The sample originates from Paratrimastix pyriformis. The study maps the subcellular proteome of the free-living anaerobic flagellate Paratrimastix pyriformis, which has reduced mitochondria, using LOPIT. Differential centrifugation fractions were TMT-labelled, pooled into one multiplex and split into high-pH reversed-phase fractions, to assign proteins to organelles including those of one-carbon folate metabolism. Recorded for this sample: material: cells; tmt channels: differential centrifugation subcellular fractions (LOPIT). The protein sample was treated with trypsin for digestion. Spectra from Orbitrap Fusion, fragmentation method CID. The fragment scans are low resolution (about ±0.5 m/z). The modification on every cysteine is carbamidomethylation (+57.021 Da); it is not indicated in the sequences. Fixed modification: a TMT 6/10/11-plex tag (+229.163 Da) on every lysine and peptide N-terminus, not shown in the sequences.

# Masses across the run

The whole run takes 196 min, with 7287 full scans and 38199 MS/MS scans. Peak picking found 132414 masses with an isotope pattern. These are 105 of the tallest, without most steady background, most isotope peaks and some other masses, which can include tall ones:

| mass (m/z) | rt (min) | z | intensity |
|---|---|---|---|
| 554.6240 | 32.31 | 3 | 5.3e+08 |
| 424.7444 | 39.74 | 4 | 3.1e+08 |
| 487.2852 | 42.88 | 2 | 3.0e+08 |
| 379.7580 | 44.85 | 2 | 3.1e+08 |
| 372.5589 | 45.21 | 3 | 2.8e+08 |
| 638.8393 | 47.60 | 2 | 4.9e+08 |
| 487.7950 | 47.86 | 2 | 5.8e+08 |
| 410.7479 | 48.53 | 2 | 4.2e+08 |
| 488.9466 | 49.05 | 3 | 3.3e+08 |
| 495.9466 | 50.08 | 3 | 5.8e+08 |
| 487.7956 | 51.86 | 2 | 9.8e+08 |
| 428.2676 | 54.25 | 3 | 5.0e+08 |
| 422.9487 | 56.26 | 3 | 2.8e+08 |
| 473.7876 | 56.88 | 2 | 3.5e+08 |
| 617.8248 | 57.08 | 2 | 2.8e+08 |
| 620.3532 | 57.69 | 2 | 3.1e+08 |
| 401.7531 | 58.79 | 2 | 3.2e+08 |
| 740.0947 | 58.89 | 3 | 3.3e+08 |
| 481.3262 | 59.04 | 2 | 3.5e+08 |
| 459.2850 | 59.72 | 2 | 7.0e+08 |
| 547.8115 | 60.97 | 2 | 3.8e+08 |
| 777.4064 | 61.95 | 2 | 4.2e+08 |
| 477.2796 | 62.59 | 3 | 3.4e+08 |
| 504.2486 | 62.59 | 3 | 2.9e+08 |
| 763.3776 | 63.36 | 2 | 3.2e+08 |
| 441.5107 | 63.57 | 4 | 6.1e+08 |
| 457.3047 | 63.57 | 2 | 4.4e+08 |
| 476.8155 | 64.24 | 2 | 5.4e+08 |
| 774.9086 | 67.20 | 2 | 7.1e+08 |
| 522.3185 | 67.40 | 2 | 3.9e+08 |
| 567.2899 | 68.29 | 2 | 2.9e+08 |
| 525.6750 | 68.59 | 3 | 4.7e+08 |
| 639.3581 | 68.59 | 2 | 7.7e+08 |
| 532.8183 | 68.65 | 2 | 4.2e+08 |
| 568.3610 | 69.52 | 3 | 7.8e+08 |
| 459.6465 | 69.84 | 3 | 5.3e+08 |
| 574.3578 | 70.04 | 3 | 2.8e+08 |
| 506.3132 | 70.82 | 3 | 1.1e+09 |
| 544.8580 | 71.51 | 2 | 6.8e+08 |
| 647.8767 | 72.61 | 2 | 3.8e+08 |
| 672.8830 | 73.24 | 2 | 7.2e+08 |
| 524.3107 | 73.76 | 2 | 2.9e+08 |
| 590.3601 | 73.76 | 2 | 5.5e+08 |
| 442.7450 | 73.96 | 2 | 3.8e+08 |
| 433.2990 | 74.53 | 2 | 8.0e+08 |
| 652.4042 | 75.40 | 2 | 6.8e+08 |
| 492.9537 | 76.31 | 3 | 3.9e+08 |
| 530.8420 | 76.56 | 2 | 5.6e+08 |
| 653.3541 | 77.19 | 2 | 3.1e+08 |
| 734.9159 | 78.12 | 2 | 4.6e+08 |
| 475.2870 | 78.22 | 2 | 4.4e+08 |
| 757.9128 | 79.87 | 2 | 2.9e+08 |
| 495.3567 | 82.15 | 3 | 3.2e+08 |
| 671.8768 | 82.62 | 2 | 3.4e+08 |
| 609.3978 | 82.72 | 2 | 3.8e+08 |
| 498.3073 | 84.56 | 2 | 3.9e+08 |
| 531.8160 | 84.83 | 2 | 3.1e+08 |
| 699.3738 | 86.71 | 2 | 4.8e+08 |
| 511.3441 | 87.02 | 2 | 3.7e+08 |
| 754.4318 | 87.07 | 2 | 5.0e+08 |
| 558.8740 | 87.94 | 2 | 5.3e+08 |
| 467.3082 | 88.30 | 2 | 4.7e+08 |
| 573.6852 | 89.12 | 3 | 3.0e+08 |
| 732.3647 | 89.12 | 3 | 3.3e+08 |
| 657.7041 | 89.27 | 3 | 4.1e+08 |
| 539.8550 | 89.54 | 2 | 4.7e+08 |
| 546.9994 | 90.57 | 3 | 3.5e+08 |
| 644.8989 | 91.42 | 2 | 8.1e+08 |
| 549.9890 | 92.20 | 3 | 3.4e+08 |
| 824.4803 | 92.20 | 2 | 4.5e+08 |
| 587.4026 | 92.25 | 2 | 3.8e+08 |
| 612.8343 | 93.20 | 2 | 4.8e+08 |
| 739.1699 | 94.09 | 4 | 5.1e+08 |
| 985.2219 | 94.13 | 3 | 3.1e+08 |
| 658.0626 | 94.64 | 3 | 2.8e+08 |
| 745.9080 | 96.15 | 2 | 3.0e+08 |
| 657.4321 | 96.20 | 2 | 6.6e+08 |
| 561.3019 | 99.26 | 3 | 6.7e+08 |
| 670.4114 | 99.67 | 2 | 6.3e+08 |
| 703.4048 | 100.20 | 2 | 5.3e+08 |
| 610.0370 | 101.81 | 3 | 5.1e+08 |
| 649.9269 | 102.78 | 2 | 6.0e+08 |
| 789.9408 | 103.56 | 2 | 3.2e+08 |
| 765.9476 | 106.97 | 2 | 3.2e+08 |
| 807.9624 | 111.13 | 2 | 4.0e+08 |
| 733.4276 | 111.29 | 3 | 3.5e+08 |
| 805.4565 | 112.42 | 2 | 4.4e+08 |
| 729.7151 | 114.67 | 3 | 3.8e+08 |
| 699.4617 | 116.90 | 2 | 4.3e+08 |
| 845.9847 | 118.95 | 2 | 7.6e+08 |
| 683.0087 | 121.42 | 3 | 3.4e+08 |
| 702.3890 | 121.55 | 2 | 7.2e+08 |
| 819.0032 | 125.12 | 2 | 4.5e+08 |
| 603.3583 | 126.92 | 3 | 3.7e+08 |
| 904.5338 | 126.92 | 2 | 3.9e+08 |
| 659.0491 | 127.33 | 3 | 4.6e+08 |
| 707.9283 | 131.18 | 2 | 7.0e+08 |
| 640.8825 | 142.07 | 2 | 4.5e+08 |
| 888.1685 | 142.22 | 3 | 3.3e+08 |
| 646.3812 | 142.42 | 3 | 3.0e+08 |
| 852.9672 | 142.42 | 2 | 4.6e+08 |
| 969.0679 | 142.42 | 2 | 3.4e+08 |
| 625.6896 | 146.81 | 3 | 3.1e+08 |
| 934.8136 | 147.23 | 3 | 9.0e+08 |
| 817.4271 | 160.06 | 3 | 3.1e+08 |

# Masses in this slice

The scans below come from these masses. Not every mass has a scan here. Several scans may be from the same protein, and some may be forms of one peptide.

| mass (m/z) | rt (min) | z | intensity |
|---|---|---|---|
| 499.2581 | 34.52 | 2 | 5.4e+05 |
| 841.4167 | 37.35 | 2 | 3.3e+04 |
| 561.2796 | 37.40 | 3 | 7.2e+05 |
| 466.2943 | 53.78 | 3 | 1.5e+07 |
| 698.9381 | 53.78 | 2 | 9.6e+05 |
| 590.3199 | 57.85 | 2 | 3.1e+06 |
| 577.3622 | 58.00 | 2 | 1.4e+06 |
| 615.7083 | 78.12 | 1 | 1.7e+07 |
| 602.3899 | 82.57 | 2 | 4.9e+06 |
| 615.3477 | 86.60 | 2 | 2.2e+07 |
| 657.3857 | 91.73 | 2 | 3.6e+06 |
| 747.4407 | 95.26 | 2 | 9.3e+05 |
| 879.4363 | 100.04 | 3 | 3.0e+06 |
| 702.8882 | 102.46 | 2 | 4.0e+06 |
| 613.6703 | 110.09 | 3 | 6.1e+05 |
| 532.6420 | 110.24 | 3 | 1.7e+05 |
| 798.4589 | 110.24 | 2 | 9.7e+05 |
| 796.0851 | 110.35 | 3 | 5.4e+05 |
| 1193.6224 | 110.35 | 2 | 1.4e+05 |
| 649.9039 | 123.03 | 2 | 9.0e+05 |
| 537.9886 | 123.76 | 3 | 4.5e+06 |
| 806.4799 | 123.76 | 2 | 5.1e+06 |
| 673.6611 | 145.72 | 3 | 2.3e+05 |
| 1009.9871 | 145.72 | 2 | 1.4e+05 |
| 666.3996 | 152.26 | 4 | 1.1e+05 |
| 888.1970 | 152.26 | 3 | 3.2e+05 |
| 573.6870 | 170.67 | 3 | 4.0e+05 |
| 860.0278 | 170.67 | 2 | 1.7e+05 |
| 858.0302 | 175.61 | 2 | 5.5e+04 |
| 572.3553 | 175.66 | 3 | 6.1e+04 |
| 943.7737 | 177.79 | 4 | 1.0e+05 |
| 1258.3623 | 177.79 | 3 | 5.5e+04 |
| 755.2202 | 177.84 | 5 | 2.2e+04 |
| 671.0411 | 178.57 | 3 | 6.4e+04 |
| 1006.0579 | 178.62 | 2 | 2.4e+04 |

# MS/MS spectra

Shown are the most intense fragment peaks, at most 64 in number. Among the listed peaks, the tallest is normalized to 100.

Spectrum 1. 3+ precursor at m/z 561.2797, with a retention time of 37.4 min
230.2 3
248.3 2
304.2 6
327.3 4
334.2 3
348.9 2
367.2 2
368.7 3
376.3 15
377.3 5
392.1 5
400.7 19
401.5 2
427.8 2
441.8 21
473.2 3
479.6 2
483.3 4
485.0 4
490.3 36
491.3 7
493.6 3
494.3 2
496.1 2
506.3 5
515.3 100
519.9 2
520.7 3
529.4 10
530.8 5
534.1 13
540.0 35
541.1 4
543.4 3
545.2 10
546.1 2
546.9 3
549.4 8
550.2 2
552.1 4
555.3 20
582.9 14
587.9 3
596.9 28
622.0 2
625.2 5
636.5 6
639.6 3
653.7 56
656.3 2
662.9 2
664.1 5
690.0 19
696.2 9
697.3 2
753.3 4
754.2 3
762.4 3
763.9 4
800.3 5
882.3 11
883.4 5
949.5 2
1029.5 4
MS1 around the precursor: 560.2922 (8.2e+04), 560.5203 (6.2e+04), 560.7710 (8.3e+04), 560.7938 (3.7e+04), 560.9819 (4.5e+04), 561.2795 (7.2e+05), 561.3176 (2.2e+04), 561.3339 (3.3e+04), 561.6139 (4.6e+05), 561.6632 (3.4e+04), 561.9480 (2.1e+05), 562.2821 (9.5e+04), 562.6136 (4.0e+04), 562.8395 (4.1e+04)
Fragment matches: 376.3 [y(1) +K], 490.3 [y(2) +N], 800.3 [y(4) +M[+15.9949]Y], 400.7 [y(4)^2], 529.4 [y(7)^2 +AGE], 367.2 [b(1) +H], 496.1 [b(2) +E], 625.2 [b(3) +E], 696.2 [b(4) +A], 753.3 [b(5) +G], 882.3 [b(6) +E], 441.8 [b(6)^2], 1029.5 [b(7) +M[+15.9949]], 515.3 [b(7)^2], 596.9 [b(8)^2 +Y], 653.7 [b(9)^2 +N], 473.2 [y(2)-17], 555.3 [precursor-18^3], 491.3 [y(2) M+1], 697.3 [b(4) M+1], 883.4 [b(6) M+1]
Possible peptides:
1) HEEAGEM[+15.9949]YNK (confidence 0.99)

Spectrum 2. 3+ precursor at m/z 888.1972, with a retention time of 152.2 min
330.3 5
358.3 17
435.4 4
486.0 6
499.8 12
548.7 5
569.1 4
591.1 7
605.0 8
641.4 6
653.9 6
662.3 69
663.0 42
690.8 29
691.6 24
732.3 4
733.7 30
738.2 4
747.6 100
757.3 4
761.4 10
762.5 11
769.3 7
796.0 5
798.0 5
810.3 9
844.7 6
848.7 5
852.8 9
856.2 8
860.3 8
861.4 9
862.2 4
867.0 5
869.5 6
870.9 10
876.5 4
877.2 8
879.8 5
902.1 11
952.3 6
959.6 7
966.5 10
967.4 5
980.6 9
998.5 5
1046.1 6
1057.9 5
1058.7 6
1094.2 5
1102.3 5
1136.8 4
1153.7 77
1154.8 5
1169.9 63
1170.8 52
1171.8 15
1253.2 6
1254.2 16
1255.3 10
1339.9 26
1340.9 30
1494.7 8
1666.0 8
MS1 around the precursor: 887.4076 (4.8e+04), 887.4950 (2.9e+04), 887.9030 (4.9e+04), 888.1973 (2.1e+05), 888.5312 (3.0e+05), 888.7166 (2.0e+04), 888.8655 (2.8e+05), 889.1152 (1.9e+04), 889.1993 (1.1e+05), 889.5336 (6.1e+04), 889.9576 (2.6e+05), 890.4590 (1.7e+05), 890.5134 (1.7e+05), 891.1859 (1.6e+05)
Fragment matches: 761.4 [y(7)], 959.6 [y(9) +VV], 1169.9 [y(11) +PL], 1339.9 [y(13) +GI], 1153.7 [y(20)^2], 769.3 [y(20)^3], 358.3 [b(1) +Q], 869.5 [b(4) +PGK], 435.4 [b(4)^2], 998.5 [b(5) +E], 499.8 [b(5)^2], 548.7 [b(6)^2 +P], 605.0 [b(7)^2 +I], 662.3 [b(8)^2 +D], 690.8 [b(9)^2 +G], 747.6 [b(10)^2 +I], 796.0 [b(11)^2 +P], 852.8 [b(12)^2 +L], 902.1 [b(13)^2 +V], 330.3 [a(1)], 980.6 [b(5)-18 or b(15)^2], 1170.8 [y(11) M+1]
Possible peptides:
1) QPGKEPIDGIPLVVGMATLLR (confidence 0.99)

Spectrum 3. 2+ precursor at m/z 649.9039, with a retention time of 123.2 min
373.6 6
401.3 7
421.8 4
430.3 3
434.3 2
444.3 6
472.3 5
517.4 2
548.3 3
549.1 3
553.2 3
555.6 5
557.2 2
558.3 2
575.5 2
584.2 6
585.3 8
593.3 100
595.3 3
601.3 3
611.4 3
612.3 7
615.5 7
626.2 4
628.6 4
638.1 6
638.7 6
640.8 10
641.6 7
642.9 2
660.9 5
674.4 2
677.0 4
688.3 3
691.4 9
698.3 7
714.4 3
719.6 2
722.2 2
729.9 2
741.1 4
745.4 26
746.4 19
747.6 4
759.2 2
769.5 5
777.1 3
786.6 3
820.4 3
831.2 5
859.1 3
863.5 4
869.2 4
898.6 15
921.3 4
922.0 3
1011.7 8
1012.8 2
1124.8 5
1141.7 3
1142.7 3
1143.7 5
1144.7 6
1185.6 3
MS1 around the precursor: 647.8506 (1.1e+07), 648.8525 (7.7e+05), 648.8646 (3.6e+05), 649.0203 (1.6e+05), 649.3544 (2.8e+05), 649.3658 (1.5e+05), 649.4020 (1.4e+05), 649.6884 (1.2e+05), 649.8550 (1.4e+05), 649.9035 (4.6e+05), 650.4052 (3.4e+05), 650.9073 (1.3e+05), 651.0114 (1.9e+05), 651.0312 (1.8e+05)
Fragment matches: 472.3 [b(3) +GNA], 585.3 [b(4) +I], 769.5 [b(6) +IA], 1011.7 [b(8) +EL], 1124.8 [b(9) +L], 444.3 [a(3)], 898.6 [y(8) or b(7)], 640.8 [precursor-18^2]
Possible peptides:
1) GNAIIAELLR (confidence 0.99)

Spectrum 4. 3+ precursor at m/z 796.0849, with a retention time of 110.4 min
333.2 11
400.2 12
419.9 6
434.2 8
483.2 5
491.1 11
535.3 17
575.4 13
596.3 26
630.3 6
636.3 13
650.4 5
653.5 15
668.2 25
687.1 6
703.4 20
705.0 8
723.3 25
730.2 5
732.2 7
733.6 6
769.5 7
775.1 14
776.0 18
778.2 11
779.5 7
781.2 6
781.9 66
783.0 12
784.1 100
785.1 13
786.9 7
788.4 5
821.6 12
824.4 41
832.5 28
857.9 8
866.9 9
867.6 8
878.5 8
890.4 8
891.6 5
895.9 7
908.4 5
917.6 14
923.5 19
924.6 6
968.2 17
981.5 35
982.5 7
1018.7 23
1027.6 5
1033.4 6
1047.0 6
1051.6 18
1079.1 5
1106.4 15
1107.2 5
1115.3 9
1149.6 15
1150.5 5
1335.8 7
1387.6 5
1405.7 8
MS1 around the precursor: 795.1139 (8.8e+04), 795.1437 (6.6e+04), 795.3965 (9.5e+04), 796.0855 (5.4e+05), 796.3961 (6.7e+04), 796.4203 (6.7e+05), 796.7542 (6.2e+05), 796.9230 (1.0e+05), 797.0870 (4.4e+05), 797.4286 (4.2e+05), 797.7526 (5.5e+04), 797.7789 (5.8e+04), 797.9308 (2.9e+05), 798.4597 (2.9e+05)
Fragment matches: 333.2 [y(3) +GTR], 434.2 [y(4) +T], 535.3 [y(5) +T], 636.3 [y(6) +T], 723.3 [y(7) +S], 824.4 [y(8) +T], 923.5 [y(9) +V], 1051.6 [y(10) +Q], 1405.7 [y(13) +PAW], 703.4 [y(13)^2], 895.9 [y(17)^2], 400.2 [b(2) +GL], 596.3 [b(4) +PV], 653.5 [b(5) +G], 821.6 [b(7) +PA], 981.5 [b(8) +C], 1149.6 [b(10) +PA], 575.4 [b(10)^2], 1335.8 [b(11) +W], 668.2 [b(11)^2], 781.9 [b(13)^2 +QV], 832.5 [b(14)^2 +T], 1027.6 [b(18)^2], 1106.4 [b(20)^2 +GT], 917.6 [b(16)-18^2], 968.2 [b(17)-18^2], 1018.7 [b(18)-18^2], 1047.0 [b(19)-18^2], 924.6 [y(9) M+1], 982.5 [b(8) M+1], 1150.5 [b(10) M+1]
Possible peptides:
1) GLPVGPACPAWQVTSTTTGTR (confidence 0.99)

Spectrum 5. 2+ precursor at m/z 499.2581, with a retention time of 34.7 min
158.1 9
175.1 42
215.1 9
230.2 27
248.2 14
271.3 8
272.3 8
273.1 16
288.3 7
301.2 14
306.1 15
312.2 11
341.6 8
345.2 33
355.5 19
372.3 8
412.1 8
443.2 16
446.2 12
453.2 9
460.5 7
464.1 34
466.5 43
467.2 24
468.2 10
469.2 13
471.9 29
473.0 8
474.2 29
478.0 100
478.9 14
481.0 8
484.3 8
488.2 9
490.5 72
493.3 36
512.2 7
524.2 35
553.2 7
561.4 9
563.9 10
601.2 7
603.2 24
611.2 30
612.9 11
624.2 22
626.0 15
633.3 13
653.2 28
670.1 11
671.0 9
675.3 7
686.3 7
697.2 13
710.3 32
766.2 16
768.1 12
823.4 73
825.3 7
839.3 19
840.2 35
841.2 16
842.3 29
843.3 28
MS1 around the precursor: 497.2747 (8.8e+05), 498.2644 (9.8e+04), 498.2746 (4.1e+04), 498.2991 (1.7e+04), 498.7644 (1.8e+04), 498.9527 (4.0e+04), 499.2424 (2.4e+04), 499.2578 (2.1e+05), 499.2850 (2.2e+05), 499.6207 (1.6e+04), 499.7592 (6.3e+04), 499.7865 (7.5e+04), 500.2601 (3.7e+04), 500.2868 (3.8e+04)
Fragment matches: 175.1 [y(1) +R], 697.2 [y(6)], 301.2 [b(1) +A], 372.3 [b(2) +A], 443.2 [b(3) +A], 603.2 [b(4) +C], 766.2 [b(5) +Y], 823.4 [b(6) +G], 158.1 [y(1)-17], 215.1 [y(2)-17], 273.1 [a(1)], 490.5 [precursor-18^2]
Possible peptides:
1) AAACYGR (confidence 0.98)

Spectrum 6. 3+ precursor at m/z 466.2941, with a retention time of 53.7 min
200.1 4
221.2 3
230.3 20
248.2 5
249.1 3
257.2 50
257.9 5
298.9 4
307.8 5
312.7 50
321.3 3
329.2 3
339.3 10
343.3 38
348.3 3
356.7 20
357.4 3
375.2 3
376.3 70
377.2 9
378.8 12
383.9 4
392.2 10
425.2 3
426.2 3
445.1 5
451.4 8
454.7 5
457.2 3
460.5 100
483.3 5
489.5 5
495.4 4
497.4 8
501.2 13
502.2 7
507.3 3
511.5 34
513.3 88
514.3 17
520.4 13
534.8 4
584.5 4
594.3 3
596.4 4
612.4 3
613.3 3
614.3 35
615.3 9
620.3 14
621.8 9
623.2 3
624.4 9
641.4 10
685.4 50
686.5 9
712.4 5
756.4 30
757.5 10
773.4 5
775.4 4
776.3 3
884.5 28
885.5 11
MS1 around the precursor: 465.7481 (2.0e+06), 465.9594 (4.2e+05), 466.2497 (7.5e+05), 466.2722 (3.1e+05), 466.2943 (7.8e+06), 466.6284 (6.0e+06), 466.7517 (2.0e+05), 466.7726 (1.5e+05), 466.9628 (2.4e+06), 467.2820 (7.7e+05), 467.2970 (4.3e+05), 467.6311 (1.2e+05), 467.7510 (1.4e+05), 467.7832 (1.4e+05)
Fragment matches: 376.3 [y(1) +K], 513.3 [y(2) +H], 257.2 [y(2)^2], 641.4 [y(3) +Q], 712.4 [y(4) +A], 356.7 [y(4)^2], 392.2 [y(5)^2 +A], 534.8 [y(8)^2 +ATI], 329.2 [b(1) +V], 501.2 [b(3) +AT], 614.3 [b(4) +I], 307.8 [b(4)^2], 685.4 [b(5) +A], 343.3 [b(5)^2], 756.4 [b(6) +A], 378.8 [b(6)^2], 884.5 [b(7) +Q], 511.5 [b(8)^2 +H], 483.3 [b(3)-18], 460.5 [precursor-18^3], 377.2 [y(1) M+1], 514.3 [y(2) M+1], 615.3 [b(4) M+1], 686.5 [b(5) M+1], 757.5 [b(6) M+1], 885.5 [b(7) M+1]
Possible peptides:
1) VATIAAQHK (confidence 0.99)

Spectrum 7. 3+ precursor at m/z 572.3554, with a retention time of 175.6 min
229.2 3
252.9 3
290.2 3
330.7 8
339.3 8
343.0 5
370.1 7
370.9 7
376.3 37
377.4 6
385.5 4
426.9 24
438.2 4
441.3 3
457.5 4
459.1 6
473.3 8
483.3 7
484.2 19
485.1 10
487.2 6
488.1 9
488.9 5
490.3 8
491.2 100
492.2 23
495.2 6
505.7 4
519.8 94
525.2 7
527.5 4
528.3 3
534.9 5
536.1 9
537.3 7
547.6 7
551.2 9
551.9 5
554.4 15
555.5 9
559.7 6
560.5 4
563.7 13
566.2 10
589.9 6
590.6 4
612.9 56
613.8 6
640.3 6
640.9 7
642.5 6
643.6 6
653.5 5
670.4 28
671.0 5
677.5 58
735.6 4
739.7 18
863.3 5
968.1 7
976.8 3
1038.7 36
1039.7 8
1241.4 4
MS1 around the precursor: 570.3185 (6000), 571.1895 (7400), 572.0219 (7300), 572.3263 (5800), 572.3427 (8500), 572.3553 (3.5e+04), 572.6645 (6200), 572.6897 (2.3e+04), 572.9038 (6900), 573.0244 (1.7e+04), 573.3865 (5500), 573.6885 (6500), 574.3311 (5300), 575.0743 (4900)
Fragment matches: 376.3 [y(1) +K], 491.2 [y(2) +D], 677.5 [y(3) +W], 339.3 [y(3)^2], 863.3 [y(5) +DA], 739.7 [b(5)], 426.9 [b(6)^2 +L], 484.2 [b(7)^2 +D], 1038.7 [b(8) +A], 519.8 [b(8)^2], 612.9 [b(9)^2 +W], 670.4 [b(10)^2 +D], 473.3 [y(2)-18], 438.2 [b(2)-18], 377.4 [y(1) M+1], 492.2 [y(2) M+1], 1039.7 [b(8) M+1]
Possible peptides:
1) LLLAVLDAWDK (confidence 0.99)

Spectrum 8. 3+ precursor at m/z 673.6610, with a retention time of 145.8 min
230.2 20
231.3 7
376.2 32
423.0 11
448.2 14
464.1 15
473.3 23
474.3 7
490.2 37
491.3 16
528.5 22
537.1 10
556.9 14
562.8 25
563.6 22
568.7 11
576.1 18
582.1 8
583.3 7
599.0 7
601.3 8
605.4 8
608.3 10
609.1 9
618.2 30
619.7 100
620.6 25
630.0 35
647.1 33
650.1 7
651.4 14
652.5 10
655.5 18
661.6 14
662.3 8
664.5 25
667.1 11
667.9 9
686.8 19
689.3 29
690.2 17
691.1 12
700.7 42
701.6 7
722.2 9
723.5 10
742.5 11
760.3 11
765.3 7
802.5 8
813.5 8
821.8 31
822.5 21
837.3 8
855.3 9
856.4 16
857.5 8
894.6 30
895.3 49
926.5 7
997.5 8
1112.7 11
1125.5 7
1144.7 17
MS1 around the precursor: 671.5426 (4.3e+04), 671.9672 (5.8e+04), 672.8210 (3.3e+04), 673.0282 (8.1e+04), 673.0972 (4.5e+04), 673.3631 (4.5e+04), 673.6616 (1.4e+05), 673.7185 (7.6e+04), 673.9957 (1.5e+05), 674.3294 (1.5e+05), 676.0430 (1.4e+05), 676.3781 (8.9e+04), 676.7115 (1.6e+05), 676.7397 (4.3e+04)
Fragment matches: 448.2 [y(3) +CLR], 576.1 [y(4) +Q], 647.1 [y(5) +A], 760.3 [y(6) +I], 821.8 [y(13)^2], 464.1 [b(2) +FS], 837.3 [b(5) +PEF], 997.5 [b(6) +C], 556.9 [b(7)^2 +D], 630.0 [b(8)^2 +F], 686.8 [b(9)^2 +I], 722.2 [b(10)^2 +A], 662.3 [a(4)]
Possible peptides:
1) FSPEFCDFIAQCLR (confidence 0.99)

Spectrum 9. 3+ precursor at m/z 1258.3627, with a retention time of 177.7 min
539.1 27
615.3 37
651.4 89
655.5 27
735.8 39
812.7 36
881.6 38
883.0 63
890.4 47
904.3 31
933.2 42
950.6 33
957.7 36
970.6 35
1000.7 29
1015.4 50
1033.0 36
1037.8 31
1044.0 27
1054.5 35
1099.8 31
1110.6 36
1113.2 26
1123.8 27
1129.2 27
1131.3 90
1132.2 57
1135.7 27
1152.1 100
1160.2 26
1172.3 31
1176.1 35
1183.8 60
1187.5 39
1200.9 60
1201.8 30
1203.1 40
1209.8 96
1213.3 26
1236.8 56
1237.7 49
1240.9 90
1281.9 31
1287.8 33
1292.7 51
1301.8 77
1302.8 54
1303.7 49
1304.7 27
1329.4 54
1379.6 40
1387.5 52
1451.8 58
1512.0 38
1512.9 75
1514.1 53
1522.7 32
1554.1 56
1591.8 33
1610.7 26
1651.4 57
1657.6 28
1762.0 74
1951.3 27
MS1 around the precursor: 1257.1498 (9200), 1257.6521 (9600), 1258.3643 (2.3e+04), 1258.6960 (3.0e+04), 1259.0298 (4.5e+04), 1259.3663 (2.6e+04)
Fragment matches: 615.3 [y(6)], 1054.5 [b(19)^2], 655.5 [y(7)-17], 1000.7 [b(9)-18], 881.6 [b(8) or y(27)^3]
Possible peptides:
1) AGARGAPAHLQPLQSPLGRAALPEATATPAGPSAQGR (confidence 0.40)
2) ATITPVESTATPLPTISTPPAAAVMQVLCFTK via the M+1 peak (confidence 0.20)

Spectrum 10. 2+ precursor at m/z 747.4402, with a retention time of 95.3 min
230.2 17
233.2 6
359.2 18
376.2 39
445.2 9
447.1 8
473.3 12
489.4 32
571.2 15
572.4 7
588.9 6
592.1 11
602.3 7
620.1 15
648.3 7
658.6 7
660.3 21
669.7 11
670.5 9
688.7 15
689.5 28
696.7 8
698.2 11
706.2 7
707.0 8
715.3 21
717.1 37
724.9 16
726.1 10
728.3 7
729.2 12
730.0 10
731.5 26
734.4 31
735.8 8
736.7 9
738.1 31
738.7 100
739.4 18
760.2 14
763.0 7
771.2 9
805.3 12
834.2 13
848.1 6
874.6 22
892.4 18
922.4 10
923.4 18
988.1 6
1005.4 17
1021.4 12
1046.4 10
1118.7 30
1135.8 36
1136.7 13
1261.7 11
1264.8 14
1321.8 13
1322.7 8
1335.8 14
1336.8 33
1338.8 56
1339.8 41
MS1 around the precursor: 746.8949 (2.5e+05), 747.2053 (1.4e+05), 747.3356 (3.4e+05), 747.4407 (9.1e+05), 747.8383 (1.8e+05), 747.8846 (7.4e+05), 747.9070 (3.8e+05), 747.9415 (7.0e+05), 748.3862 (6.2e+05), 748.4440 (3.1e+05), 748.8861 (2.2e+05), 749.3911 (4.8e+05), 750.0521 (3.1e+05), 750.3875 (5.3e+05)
Fragment matches: 376.2 [y(1) +K], 489.4 [y(2) +L], 689.5 [y(4) +SL], 874.6 [y(6) +NA], 1135.8 [y(8) +NF], 359.2 [b(1) +E], 473.3 [b(2) +N], 734.4 [b(4) +FN], 805.3 [b(5) +A], 892.4 [b(6) +S], 1005.4 [b(7) +L], 1118.7 [b(8) +L], 445.2 [a(2)], 738.7 [precursor-18^2], 1136.7 [y(8) M+1]
Possible peptides:
1) ENFNASLLK (confidence 0.99)

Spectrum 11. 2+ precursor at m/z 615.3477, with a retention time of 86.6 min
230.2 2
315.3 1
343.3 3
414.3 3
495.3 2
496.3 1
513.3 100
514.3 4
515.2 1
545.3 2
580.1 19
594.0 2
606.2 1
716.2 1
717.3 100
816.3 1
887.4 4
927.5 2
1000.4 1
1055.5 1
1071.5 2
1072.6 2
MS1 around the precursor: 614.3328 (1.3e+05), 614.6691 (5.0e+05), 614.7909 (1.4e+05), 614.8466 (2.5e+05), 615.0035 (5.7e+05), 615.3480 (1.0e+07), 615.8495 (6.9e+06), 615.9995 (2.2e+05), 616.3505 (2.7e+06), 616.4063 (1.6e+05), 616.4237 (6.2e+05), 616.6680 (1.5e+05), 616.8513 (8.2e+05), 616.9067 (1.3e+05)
Fragment matches: 513.3 [y(5)], 887.4 [y(9)], 343.3 [b(1) +L], 414.3 [b(2) +A], 545.3 [b(3) +M], 717.3 [b(5) +GD], 927.5 [b(7) +PI], 1055.5 [b(9) +GA], 514.3 [y(5) M+1]
Possible peptides:
1) LAMGDPIGAR (confidence 0.99)

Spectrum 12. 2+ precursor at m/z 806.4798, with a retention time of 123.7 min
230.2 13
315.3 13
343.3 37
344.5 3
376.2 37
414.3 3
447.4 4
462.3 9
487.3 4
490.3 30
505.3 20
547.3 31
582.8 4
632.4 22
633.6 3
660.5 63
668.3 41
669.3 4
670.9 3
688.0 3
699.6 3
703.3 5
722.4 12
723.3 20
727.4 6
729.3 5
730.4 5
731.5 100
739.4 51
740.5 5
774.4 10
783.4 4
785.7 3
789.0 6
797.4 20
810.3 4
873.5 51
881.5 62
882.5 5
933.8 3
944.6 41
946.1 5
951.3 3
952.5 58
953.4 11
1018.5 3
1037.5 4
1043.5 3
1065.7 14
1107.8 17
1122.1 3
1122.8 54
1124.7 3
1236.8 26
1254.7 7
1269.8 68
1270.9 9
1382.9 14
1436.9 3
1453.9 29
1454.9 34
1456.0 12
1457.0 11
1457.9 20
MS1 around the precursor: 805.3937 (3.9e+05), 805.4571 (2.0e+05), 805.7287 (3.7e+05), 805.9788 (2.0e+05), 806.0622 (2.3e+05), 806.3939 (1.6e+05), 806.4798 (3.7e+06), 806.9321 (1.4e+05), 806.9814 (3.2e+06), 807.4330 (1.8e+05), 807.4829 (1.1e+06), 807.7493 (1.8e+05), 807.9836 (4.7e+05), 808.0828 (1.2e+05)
Fragment matches: 376.2 [y(1) +K], 505.3 [y(2) +E], 668.3 [y(3) +Y], 739.4 [y(4) +A], 810.3 [y(5) +A], 881.5 [y(6) +A], 952.5 [y(7) +A], 1065.7 [y(8) +L], 1122.8 [y(9) +G], 1269.8 [y(10) +F], 343.3 [b(1) +L], 490.3 [b(2) +F], 547.3 [b(3) +G], 660.5 [b(4) +L], 731.5 [b(5) +A], 873.5 [b(7) +AA], 944.6 [b(8) +A], 1107.8 [b(9) +Y], 1236.8 [b(10) +E], 487.3 [y(2)-18], 722.4 [y(4)-17], 315.3 [a(1)], 462.3 [a(2)], 632.4 [a(4)], 774.4 [a(6)], 797.4 [precursor-18^2], 669.3 [y(3) M+1], 740.5 [y(4) M+1], 882.5 [y(6) M+1], 953.4 [y(7) M+1], 1270.9 [y(10) M+1]
Possible peptides:
1) LFGLAAAAYEK (confidence 0.99)

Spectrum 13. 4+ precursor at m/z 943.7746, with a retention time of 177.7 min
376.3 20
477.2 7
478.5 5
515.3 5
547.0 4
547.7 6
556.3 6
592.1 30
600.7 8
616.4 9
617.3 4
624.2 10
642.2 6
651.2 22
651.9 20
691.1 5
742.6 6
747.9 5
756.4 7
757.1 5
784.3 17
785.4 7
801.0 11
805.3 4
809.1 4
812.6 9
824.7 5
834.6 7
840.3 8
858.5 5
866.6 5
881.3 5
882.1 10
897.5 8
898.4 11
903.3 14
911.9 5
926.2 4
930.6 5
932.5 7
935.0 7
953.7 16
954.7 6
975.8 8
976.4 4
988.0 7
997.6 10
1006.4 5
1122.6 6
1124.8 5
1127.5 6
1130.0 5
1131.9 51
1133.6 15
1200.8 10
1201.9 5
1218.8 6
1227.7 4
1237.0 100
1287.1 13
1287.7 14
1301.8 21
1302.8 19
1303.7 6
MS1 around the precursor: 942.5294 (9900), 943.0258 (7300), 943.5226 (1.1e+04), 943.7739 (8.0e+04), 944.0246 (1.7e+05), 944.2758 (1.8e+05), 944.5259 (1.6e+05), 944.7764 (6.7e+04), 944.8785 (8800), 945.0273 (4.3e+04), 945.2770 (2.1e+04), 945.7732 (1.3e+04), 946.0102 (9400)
Fragment matches: 376.3 [y(1) +K], 477.2 [y(2) +T], 624.2 [y(3) +F], 784.3 [y(4) +C], 897.5 [y(5) +L], 1124.8 [y(7) +QV], 975.8 [y(16)^2], 1287.1 [y(22)^2], 515.3 [b(3) +ATI], 616.4 [b(4) +T], 812.6 [b(6) +PV], 1200.8 [b(10)], 1301.8 [b(11) +T], 903.3 [b(16)-18^2], 617.3 [b(4) M+1], 785.4 [y(4) M+1], 1201.9 [b(10) M+1], 1302.8 [b(11) M+1]
Possible peptides:
1) ATITPVESTATPLPTISTPPAAAVMQVLCFTK (confidence 0.90)

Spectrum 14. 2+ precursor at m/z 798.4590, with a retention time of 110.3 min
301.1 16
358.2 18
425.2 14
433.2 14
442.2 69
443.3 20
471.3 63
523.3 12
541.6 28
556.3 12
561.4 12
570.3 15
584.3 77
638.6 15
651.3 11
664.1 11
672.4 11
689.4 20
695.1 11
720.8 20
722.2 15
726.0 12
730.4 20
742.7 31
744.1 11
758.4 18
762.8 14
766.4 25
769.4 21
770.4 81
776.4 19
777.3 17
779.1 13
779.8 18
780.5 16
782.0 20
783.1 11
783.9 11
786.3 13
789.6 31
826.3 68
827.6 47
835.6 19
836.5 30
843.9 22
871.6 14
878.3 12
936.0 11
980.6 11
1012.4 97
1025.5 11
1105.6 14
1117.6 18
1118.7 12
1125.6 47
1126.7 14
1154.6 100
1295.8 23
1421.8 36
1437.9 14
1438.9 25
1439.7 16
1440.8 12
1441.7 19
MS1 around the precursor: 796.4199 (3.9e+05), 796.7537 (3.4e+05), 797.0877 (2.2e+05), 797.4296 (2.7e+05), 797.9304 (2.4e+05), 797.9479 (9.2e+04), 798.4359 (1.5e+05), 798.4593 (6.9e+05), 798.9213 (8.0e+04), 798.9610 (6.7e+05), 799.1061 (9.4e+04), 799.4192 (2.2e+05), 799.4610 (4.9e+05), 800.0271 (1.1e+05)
Fragment matches: 442.2 [y(4)], 672.4 [y(6) +TE], 769.4 [y(7) +P], 826.3 [y(8) +G], 1012.4 [y(9) +W], 1125.6 [y(10) +L], 1295.8 [y(12) +GL], 301.1 [b(1) +A], 358.2 [b(2) +G], 471.3 [b(3) +L], 584.3 [b(4) +L], 770.4 [b(5) +W], 827.6 [b(6) +G], 1025.5 [b(8) +PT], 1154.6 [b(9) +E], 1421.8 [b(12) +PAV], 425.2 [y(4)-17], 556.3 [a(4)], 789.6 [precursor-18^2], 1126.7 [y(10) M+1]
Possible peptides:
1) AGLLWGPTEPAVR (confidence 0.99)

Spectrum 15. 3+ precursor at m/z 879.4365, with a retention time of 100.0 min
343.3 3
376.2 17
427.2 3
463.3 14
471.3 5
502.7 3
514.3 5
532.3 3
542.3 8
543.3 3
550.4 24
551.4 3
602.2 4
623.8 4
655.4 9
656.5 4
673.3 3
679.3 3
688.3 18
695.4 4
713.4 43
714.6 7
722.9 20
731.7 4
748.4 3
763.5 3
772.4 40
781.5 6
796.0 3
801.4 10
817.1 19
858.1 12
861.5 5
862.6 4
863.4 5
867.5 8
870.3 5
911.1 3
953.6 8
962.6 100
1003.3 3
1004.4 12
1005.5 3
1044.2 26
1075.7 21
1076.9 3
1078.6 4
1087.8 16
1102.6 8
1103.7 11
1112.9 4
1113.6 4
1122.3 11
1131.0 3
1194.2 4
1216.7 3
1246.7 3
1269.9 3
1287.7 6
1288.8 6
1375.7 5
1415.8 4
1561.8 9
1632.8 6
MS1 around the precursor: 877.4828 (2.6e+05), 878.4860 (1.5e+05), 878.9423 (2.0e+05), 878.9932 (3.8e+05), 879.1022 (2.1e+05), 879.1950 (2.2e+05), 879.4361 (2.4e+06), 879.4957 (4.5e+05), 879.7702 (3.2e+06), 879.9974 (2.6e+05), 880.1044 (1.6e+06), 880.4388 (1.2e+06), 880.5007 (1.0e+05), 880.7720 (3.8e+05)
Fragment matches: 376.2 [y(1) +K], 463.3 [y(2) +S], 550.4 [y(3) +S], 713.4 [y(4) +Y], 1004.4 [y(6) +QY], 1075.7 [y(7) +A], 343.3 [b(1) +I], 673.3 [b(4) +MQA], 801.4 [b(5) +Q], 1246.7 [b(9)], 623.8 [b(9)^2], 1375.7 [b(10) +E], 688.3 [b(10)^2], 731.7 [b(11)^2 +S], 1561.8 [b(12) +V], 781.5 [b(12)^2], 1632.8 [b(13) +A], 817.1 [b(13)^2], 962.6 [b(15)^2 +QY], 1044.2 [b(16)^2 +Y], 1087.8 [b(17)^2 +S], 1131.0 [b(18)^2 +S], 532.3 [y(3)-18], 695.4 [y(4)-18], 655.4 [b(4)-18], 679.3 [b(10)-18^2], 722.9 [b(11)-18^2], 772.4 [b(12)-18^2], 1078.6 [b(17)-18^2], 1122.3 [b(18)-18^2], 551.4 [y(3) M+1], 656.5 [b(4)-18 M+1], 1005.5 [y(6) M+1]
Possible peptides:
1) IMQAQSDDQESVAQYYSSK (confidence 0.99)

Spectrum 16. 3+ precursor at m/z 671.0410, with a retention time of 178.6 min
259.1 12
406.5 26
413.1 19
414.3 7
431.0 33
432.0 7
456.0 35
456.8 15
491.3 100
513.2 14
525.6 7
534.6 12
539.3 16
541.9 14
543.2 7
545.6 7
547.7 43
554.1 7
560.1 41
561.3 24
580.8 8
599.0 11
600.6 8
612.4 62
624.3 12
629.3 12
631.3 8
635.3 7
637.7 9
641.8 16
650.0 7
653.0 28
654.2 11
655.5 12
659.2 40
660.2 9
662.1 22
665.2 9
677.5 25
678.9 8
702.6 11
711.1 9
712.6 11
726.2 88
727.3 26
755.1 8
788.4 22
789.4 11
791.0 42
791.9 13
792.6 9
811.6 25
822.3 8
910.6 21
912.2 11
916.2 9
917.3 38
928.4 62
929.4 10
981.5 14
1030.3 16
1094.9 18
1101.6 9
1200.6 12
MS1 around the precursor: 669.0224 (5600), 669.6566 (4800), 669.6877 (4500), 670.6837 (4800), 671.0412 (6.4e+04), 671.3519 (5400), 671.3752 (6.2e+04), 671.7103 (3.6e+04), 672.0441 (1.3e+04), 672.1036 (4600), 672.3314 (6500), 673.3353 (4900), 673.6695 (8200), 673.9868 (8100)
Fragment matches: 431.0 [y(3) +QFH], 560.1 [y(4) +E], 659.2 [y(5) +V], 788.4 [y(6) +E], 917.3 [y(7) +E], 1030.3 [y(8) +L], 1101.6 [y(9) +A], 1200.6 [y(10) +V], 600.6 [y(10)^2], 811.6 [b(5)], 910.6 [b(6) +V], 981.5 [b(7) +A], 491.3 [b(7)^2], 547.7 [b(8)^2 +L], 612.4 [b(9)^2 +E], 726.2 [b(11)^2 +EV], 791.0 [b(12)^2 +E], 928.4 [b(14)^2 +QF], 413.1 [y(3)-18], 665.2 [precursor-18^3], 414.3 [y(3)-18 M+1], 432.0 [y(3) M+1], 660.2 [y(5) M+1], 789.4 [y(6) M+1]
Possible peptides:
1) IQQLVVALEEVEQFH (confidence 0.99)

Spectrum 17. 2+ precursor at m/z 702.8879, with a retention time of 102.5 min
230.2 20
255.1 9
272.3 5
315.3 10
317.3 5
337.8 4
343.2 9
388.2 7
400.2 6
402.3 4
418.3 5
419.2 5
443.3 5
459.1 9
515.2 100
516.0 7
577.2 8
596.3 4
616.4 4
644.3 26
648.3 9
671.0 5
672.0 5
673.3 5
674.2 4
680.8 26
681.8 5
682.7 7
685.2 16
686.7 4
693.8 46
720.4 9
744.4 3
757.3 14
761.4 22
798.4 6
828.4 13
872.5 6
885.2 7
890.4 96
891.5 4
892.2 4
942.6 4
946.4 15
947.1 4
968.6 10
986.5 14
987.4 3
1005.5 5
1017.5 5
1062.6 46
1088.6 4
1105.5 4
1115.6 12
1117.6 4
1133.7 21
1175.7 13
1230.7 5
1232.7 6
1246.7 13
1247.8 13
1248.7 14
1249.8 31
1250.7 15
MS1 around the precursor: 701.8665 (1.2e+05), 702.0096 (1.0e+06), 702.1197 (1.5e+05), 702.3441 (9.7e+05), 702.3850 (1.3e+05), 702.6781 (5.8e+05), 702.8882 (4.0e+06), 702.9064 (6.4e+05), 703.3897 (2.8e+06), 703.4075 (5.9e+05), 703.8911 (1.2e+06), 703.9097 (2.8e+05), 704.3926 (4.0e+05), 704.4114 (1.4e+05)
Fragment matches: 272.3 [y(2) +PR], 419.2 [y(3) +F], 577.2 [y(5) +GT], 648.3 [y(6) +A], 761.4 [y(7) +L], 890.4 [y(8) +E], 1005.5 [y(9) +D], 1062.6 [y(10) +G], 343.2 [b(1) +I], 400.2 [b(2) +G], 515.2 [b(3) +D], 644.3 [b(4) +E], 757.3 [b(5) +L], 828.4 [b(6) +A], 986.5 [b(8) +GT], 1133.7 [b(9) +F], 1230.7 [b(10) +P], 255.1 [y(2)-17], 402.3 [y(3)-17], 744.4 [y(7)-17], 872.5 [y(8)-18], 968.6 [b(8)-18], 1115.6 [b(9)-18], 315.3 [a(1)], 616.4 [a(4)], 693.8 [precursor-18^2], 516.0 [b(3) M+1], 891.5 [y(8) M+1]
Possible peptides:
1) IGDELAGTFPR (confidence 0.99)

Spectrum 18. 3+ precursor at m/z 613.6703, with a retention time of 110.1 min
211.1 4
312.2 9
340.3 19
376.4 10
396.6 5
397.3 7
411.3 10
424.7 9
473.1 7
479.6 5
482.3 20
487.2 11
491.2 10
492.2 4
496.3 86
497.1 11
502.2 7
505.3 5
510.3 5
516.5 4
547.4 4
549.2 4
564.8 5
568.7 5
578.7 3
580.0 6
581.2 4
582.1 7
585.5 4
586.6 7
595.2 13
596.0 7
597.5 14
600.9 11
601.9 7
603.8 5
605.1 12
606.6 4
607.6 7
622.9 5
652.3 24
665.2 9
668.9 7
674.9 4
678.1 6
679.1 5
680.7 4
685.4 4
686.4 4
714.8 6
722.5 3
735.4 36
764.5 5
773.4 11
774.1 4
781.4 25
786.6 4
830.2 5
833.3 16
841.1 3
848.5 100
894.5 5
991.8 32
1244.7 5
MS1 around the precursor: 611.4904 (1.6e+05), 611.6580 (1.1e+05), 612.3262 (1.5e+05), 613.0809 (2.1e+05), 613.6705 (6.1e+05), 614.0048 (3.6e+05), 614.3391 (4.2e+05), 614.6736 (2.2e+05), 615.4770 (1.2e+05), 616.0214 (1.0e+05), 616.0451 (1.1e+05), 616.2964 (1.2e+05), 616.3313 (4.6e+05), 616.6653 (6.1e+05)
Fragment matches: 312.2 [y(2) +HR], 411.3 [y(3) +V], 482.3 [y(4) +A], 595.2 [y(5) +I], 652.3 [y(6) +G], 781.4 [y(7) +E], 894.5 [y(8) +L], 991.8 [y(9) +P], 496.3 [y(9)^2], 549.2 [b(3) +GDF], 735.4 [b(5) +EG], 848.5 [b(6) +L], 424.7 [b(6)^2], 1244.7 [b(10)], 622.9 [b(10)^2], 833.3 [b(14)^2], 487.2 [y(9)-18^2]
Possible peptides:
1) GDFEGLPLEGIAVHR (confidence 0.99)

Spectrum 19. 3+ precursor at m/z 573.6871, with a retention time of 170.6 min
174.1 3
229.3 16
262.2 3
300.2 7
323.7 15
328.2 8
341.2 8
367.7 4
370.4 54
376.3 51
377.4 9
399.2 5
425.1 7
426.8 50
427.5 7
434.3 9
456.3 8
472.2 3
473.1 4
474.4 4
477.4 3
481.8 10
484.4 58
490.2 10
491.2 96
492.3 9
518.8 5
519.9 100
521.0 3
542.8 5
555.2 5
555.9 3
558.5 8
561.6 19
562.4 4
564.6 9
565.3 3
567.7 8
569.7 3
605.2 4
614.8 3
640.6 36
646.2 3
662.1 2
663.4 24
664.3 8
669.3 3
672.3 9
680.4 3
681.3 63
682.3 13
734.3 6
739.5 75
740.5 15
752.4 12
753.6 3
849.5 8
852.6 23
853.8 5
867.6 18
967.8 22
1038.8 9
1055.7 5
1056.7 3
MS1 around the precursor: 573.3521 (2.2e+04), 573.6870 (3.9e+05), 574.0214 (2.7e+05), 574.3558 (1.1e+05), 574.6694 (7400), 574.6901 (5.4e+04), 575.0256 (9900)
Against scan 7, this peptide measures about 4.00 Da heavier. Shared peaks include scan 7's b(5), b(6)^2, b(7)^2, b(8), b(8)^2, y(1) and y(2). Shifted by that mass, divided by the ion's charge: that scan's b(10)^2 to 672.3, y(3) to 681.3, y(3)^2 to 341.2, y(5) to 867.6.
Fragment matches: 376.3 [y(1) +K], 491.2 [y(2) +D], 681.3 [y(3) +W[+3.9949]], 341.2 [y(3)^2], 752.4 [y(4) +A], 867.6 [y(5) +D], 434.3 [y(5)^2], 456.3 [b(2) +LL], 640.6 [b(4) +LA], 739.5 [b(5) +V], 370.4 [b(5)^2], 852.6 [b(6) +L], 426.8 [b(6)^2], 967.8 [b(7) +D], 484.4 [b(7)^2], 1038.8 [b(8) +A], 519.9 [b(8)^2], 672.3 [b(10)^2 +W[+3.9949]D], 734.3 [y(4)-18], 849.5 [y(5)-18], 481.8 [y(6)-18^2], 663.4 [y(3)-18 or b(10)-18^2], 377.4 [y(1) M+1], 492.3 [y(2) M+1], 682.3 [y(3) M+1], 740.5 [b(5) M+1], 753.6 [y(4) M+1], 853.8 [b(6) M+1]
Possible peptides:
1) LLLAVLDAW[+3.9949]DK (confidence 0.90)

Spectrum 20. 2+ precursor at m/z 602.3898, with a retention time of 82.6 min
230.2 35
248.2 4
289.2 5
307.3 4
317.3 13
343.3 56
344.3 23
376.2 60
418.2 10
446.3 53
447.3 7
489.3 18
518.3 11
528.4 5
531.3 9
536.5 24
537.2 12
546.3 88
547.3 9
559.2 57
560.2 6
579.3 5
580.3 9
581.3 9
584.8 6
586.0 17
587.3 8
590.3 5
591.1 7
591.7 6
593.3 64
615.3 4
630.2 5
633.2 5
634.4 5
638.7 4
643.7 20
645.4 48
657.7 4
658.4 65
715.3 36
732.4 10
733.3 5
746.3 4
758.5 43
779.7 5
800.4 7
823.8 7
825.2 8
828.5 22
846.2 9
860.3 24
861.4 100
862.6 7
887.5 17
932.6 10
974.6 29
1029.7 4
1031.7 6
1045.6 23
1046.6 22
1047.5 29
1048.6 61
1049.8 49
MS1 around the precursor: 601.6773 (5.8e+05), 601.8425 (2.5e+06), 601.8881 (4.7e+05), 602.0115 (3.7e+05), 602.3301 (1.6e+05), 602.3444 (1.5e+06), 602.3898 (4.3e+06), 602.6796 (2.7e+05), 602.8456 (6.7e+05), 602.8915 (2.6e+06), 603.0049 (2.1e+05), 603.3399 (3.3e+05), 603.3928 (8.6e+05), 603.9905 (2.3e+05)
Fragment matches: 376.2 [y(1) +K], 489.3 [y(2) +I], 546.3 [y(3) +G], 645.4 [y(4) +V], 758.5 [y(5) +L], 887.5 [y(6) +E], 317.3 [b(1) +S], 446.3 [b(2) +E], 559.2 [b(3) +L], 658.4 [b(4) +V], 715.3 [b(5) +G], 828.5 [b(6) +I], 528.4 [y(3)-18], 289.2 [a(1)], 418.2 [a(2)], 531.3 [a(3)], 800.4 [a(6)], 593.3 [precursor-18^2], 447.3 [b(2) M+1], 547.3 [y(3) M+1], 560.2 [b(3) M+1]
Possible peptides:
1) SELVGIK (confidence 0.99)

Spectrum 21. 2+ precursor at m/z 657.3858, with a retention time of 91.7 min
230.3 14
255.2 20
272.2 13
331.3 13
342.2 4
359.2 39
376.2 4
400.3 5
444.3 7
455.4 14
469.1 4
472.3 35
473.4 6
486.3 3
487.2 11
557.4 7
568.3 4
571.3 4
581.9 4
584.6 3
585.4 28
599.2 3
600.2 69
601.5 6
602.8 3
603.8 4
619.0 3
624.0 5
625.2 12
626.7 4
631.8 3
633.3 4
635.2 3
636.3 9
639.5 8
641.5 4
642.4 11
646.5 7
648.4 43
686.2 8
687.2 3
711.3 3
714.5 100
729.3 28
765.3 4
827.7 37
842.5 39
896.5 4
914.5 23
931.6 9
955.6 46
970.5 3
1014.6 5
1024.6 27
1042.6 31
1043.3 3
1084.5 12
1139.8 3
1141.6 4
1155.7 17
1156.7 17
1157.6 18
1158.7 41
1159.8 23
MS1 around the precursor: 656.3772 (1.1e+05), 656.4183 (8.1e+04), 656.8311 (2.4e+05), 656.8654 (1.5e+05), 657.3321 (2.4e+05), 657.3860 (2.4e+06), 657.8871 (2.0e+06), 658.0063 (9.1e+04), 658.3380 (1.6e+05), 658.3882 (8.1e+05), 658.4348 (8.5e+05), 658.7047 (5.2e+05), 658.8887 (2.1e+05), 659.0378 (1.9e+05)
Fragment matches: 272.2 [y(2) +PR], 400.3 [y(3) +Q], 487.2 [y(4) +S], 600.2 [y(5) +L], 729.3 [y(6) +E], 842.5 [y(7) +L], 955.6 [y(8) +L], 359.2 [b(1) +E], 472.3 [b(2) +L], 585.4 [b(3) +L], 714.5 [b(4) +E], 827.7 [b(5) +L], 914.5 [b(6) +S], 1042.6 [b(7) +Q], 1139.8 [b(8) +P], 255.2 [y(2)-17], 711.3 [y(6)-18], 896.5 [b(6)-18], 1024.6 [b(7)-18], 331.3 [a(1)], 444.3 [a(2)], 557.4 [a(3)], 1014.6 [a(7)], 648.4 [precursor-18^2], 473.4 [b(2) M+1]
Possible peptides:
1) ELLELSQPR (confidence 0.99)

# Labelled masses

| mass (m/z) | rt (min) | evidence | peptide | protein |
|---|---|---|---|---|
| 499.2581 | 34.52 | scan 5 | AAACYGR | Alpha-soluble NSF attachment protein (A0ABQ8UKZ0) |
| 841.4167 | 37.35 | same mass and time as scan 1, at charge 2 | HEEAGEM[+15.9949]YNK | Alpha-soluble NSF attachment protein (A0ABQ8UKZ0) |
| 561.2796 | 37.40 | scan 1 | HEEAGEM[+15.9949]YNK | Alpha-soluble NSF attachment protein (A0ABQ8UKZ0) |
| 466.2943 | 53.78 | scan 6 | VATIAAQHK | Alpha-soluble NSF attachment protein (A0ABQ8UKZ0) |
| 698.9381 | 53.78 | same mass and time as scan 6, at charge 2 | VATIAAQHK | Alpha-soluble NSF attachment protein (A0ABQ8UKZ0) |
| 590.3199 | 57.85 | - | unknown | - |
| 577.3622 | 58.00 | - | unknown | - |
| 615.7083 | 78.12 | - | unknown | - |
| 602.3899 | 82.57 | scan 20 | SELVGIK | WASH complex subunit 5 (A0ABQ8UDC0) |
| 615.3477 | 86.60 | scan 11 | LAMGDPIGAR | Alpha-soluble NSF attachment protein (A0ABQ8UKZ0) |
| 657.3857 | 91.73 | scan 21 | ELLELSQPR | WASH complex subunit 5 (A0ABQ8UDC0) |
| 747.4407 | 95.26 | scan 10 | ENFNASLLK | WASH complex subunit 5 (A0ABQ8UDC0) |
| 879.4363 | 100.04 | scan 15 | IMQAQSDDQESVAQYYSSK | WASH complex subunit 5 (A0ABQ8UDC0) |
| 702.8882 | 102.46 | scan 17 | IGDELAGTFPR | WASH complex subunit 5 (A0ABQ8UDC0) |
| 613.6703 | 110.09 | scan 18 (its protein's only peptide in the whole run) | GDFEGLPLEGIAVHR | Rab-GAP TBC domain-containing protein (A0ABQ8UHL5) (rests on one peptide) |
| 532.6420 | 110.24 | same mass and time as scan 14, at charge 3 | AGLLWGPTEPAVR | Endoribonuclease Dicer (A0ABQ8UIK8) |
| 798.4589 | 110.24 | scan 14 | AGLLWGPTEPAVR | Endoribonuclease Dicer (A0ABQ8UIK8) |
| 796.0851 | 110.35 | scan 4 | GLPVGPACPAWQVTSTTTGTR | Endoribonuclease Dicer (A0ABQ8UIK8) |
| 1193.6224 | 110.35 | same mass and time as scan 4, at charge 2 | GLPVGPACPAWQVTSTTTGTR | Endoribonuclease Dicer (A0ABQ8UIK8) |
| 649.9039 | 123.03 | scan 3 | GNAIIAELLR | WASH complex subunit 5 (A0ABQ8UDC0) |
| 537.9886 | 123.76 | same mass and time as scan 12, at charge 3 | LFGLAAAAYEK | Alpha-soluble NSF attachment protein (A0ABQ8UKZ0) |
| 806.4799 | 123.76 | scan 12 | LFGLAAAAYEK | Alpha-soluble NSF attachment protein (A0ABQ8UKZ0) |
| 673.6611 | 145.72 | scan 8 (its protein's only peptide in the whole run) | FSPEFCDFIAQCLR | mitogen-activated protein kinase kinase (A0ABQ8ULM3) (rests on one peptide) |
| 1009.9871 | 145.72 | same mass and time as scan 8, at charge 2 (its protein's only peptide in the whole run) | FSPEFCDFIAQCLR | mitogen-activated protein kinase kinase (A0ABQ8ULM3) (rests on one peptide) |
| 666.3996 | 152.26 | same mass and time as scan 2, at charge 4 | QPGKEPIDGIPLVVGMATLLR | WASH complex subunit 5 (A0ABQ8UDC0) |
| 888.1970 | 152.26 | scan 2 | QPGKEPIDGIPLVVGMATLLR | WASH complex subunit 5 (A0ABQ8UDC0) |
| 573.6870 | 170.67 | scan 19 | LLLAVLDAW[+3.9949]DK | Alpha-soluble NSF attachment protein (A0ABQ8UKZ0) |
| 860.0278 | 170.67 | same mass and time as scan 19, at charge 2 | LLLAVLDAW[+3.9949]DK | Alpha-soluble NSF attachment protein (A0ABQ8UKZ0) |
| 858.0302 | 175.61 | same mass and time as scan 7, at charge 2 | LLLAVLDAWDK | Alpha-soluble NSF attachment protein (A0ABQ8UKZ0) |
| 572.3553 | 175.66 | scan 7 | LLLAVLDAWDK | Alpha-soluble NSF attachment protein (A0ABQ8UKZ0) |
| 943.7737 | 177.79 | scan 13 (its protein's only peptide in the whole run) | ATITPVESTATPLPTISTPPAAAVMQVLCFTK | ATP-dependent RNA helicase DDX51 (A0ABQ8UEL2) (rests on one peptide) |
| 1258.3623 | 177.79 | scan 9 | AGARGAPAHLQPLQSPLGRAALPEATATPAGPSAQGR (only a guess) | - |
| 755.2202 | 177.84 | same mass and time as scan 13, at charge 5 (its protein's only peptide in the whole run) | ATITPVESTATPLPTISTPPAAAVMQVLCFTK | ATP-dependent RNA helicase DDX51 (A0ABQ8UEL2) (rests on one peptide) |
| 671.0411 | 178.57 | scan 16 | IQQLVVALEEVEQFH | WASH complex subunit 5 (A0ABQ8UDC0) |
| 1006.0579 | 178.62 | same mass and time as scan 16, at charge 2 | IQQLVVALEEVEQFH | WASH complex subunit 5 (A0ABQ8UDC0) |

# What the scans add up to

- Scans 1, 5, 6, 7, 11, 12 and 19: 6 peptides of Alpha-soluble NSF attachment protein (PAPYR_4886, A0ABQ8UKZ0). These scans cover residues 26-35, 45-62, 155-163, 202-211 and 232-242 of its 283 residues.
- Scans 2, 3, 10, 15, 16, 17, 20 and 21: 8 peptides of WASH complex subunit 5 (PAPYR_7328, A0ABQ8UDC0). These scans cover residues 21-30, 385-395, 486-500, 588-606, 817-825, 843-849, 1024-1032 and 1113-1133 of its 1213 residues.
- Scans 4 and 14: 2 peptides of Endoribonuclease Dicer (PAPYR_6097, A0ABQ8UIK8). These scans cover residues 42-54 and 786-806 of its 829 residues.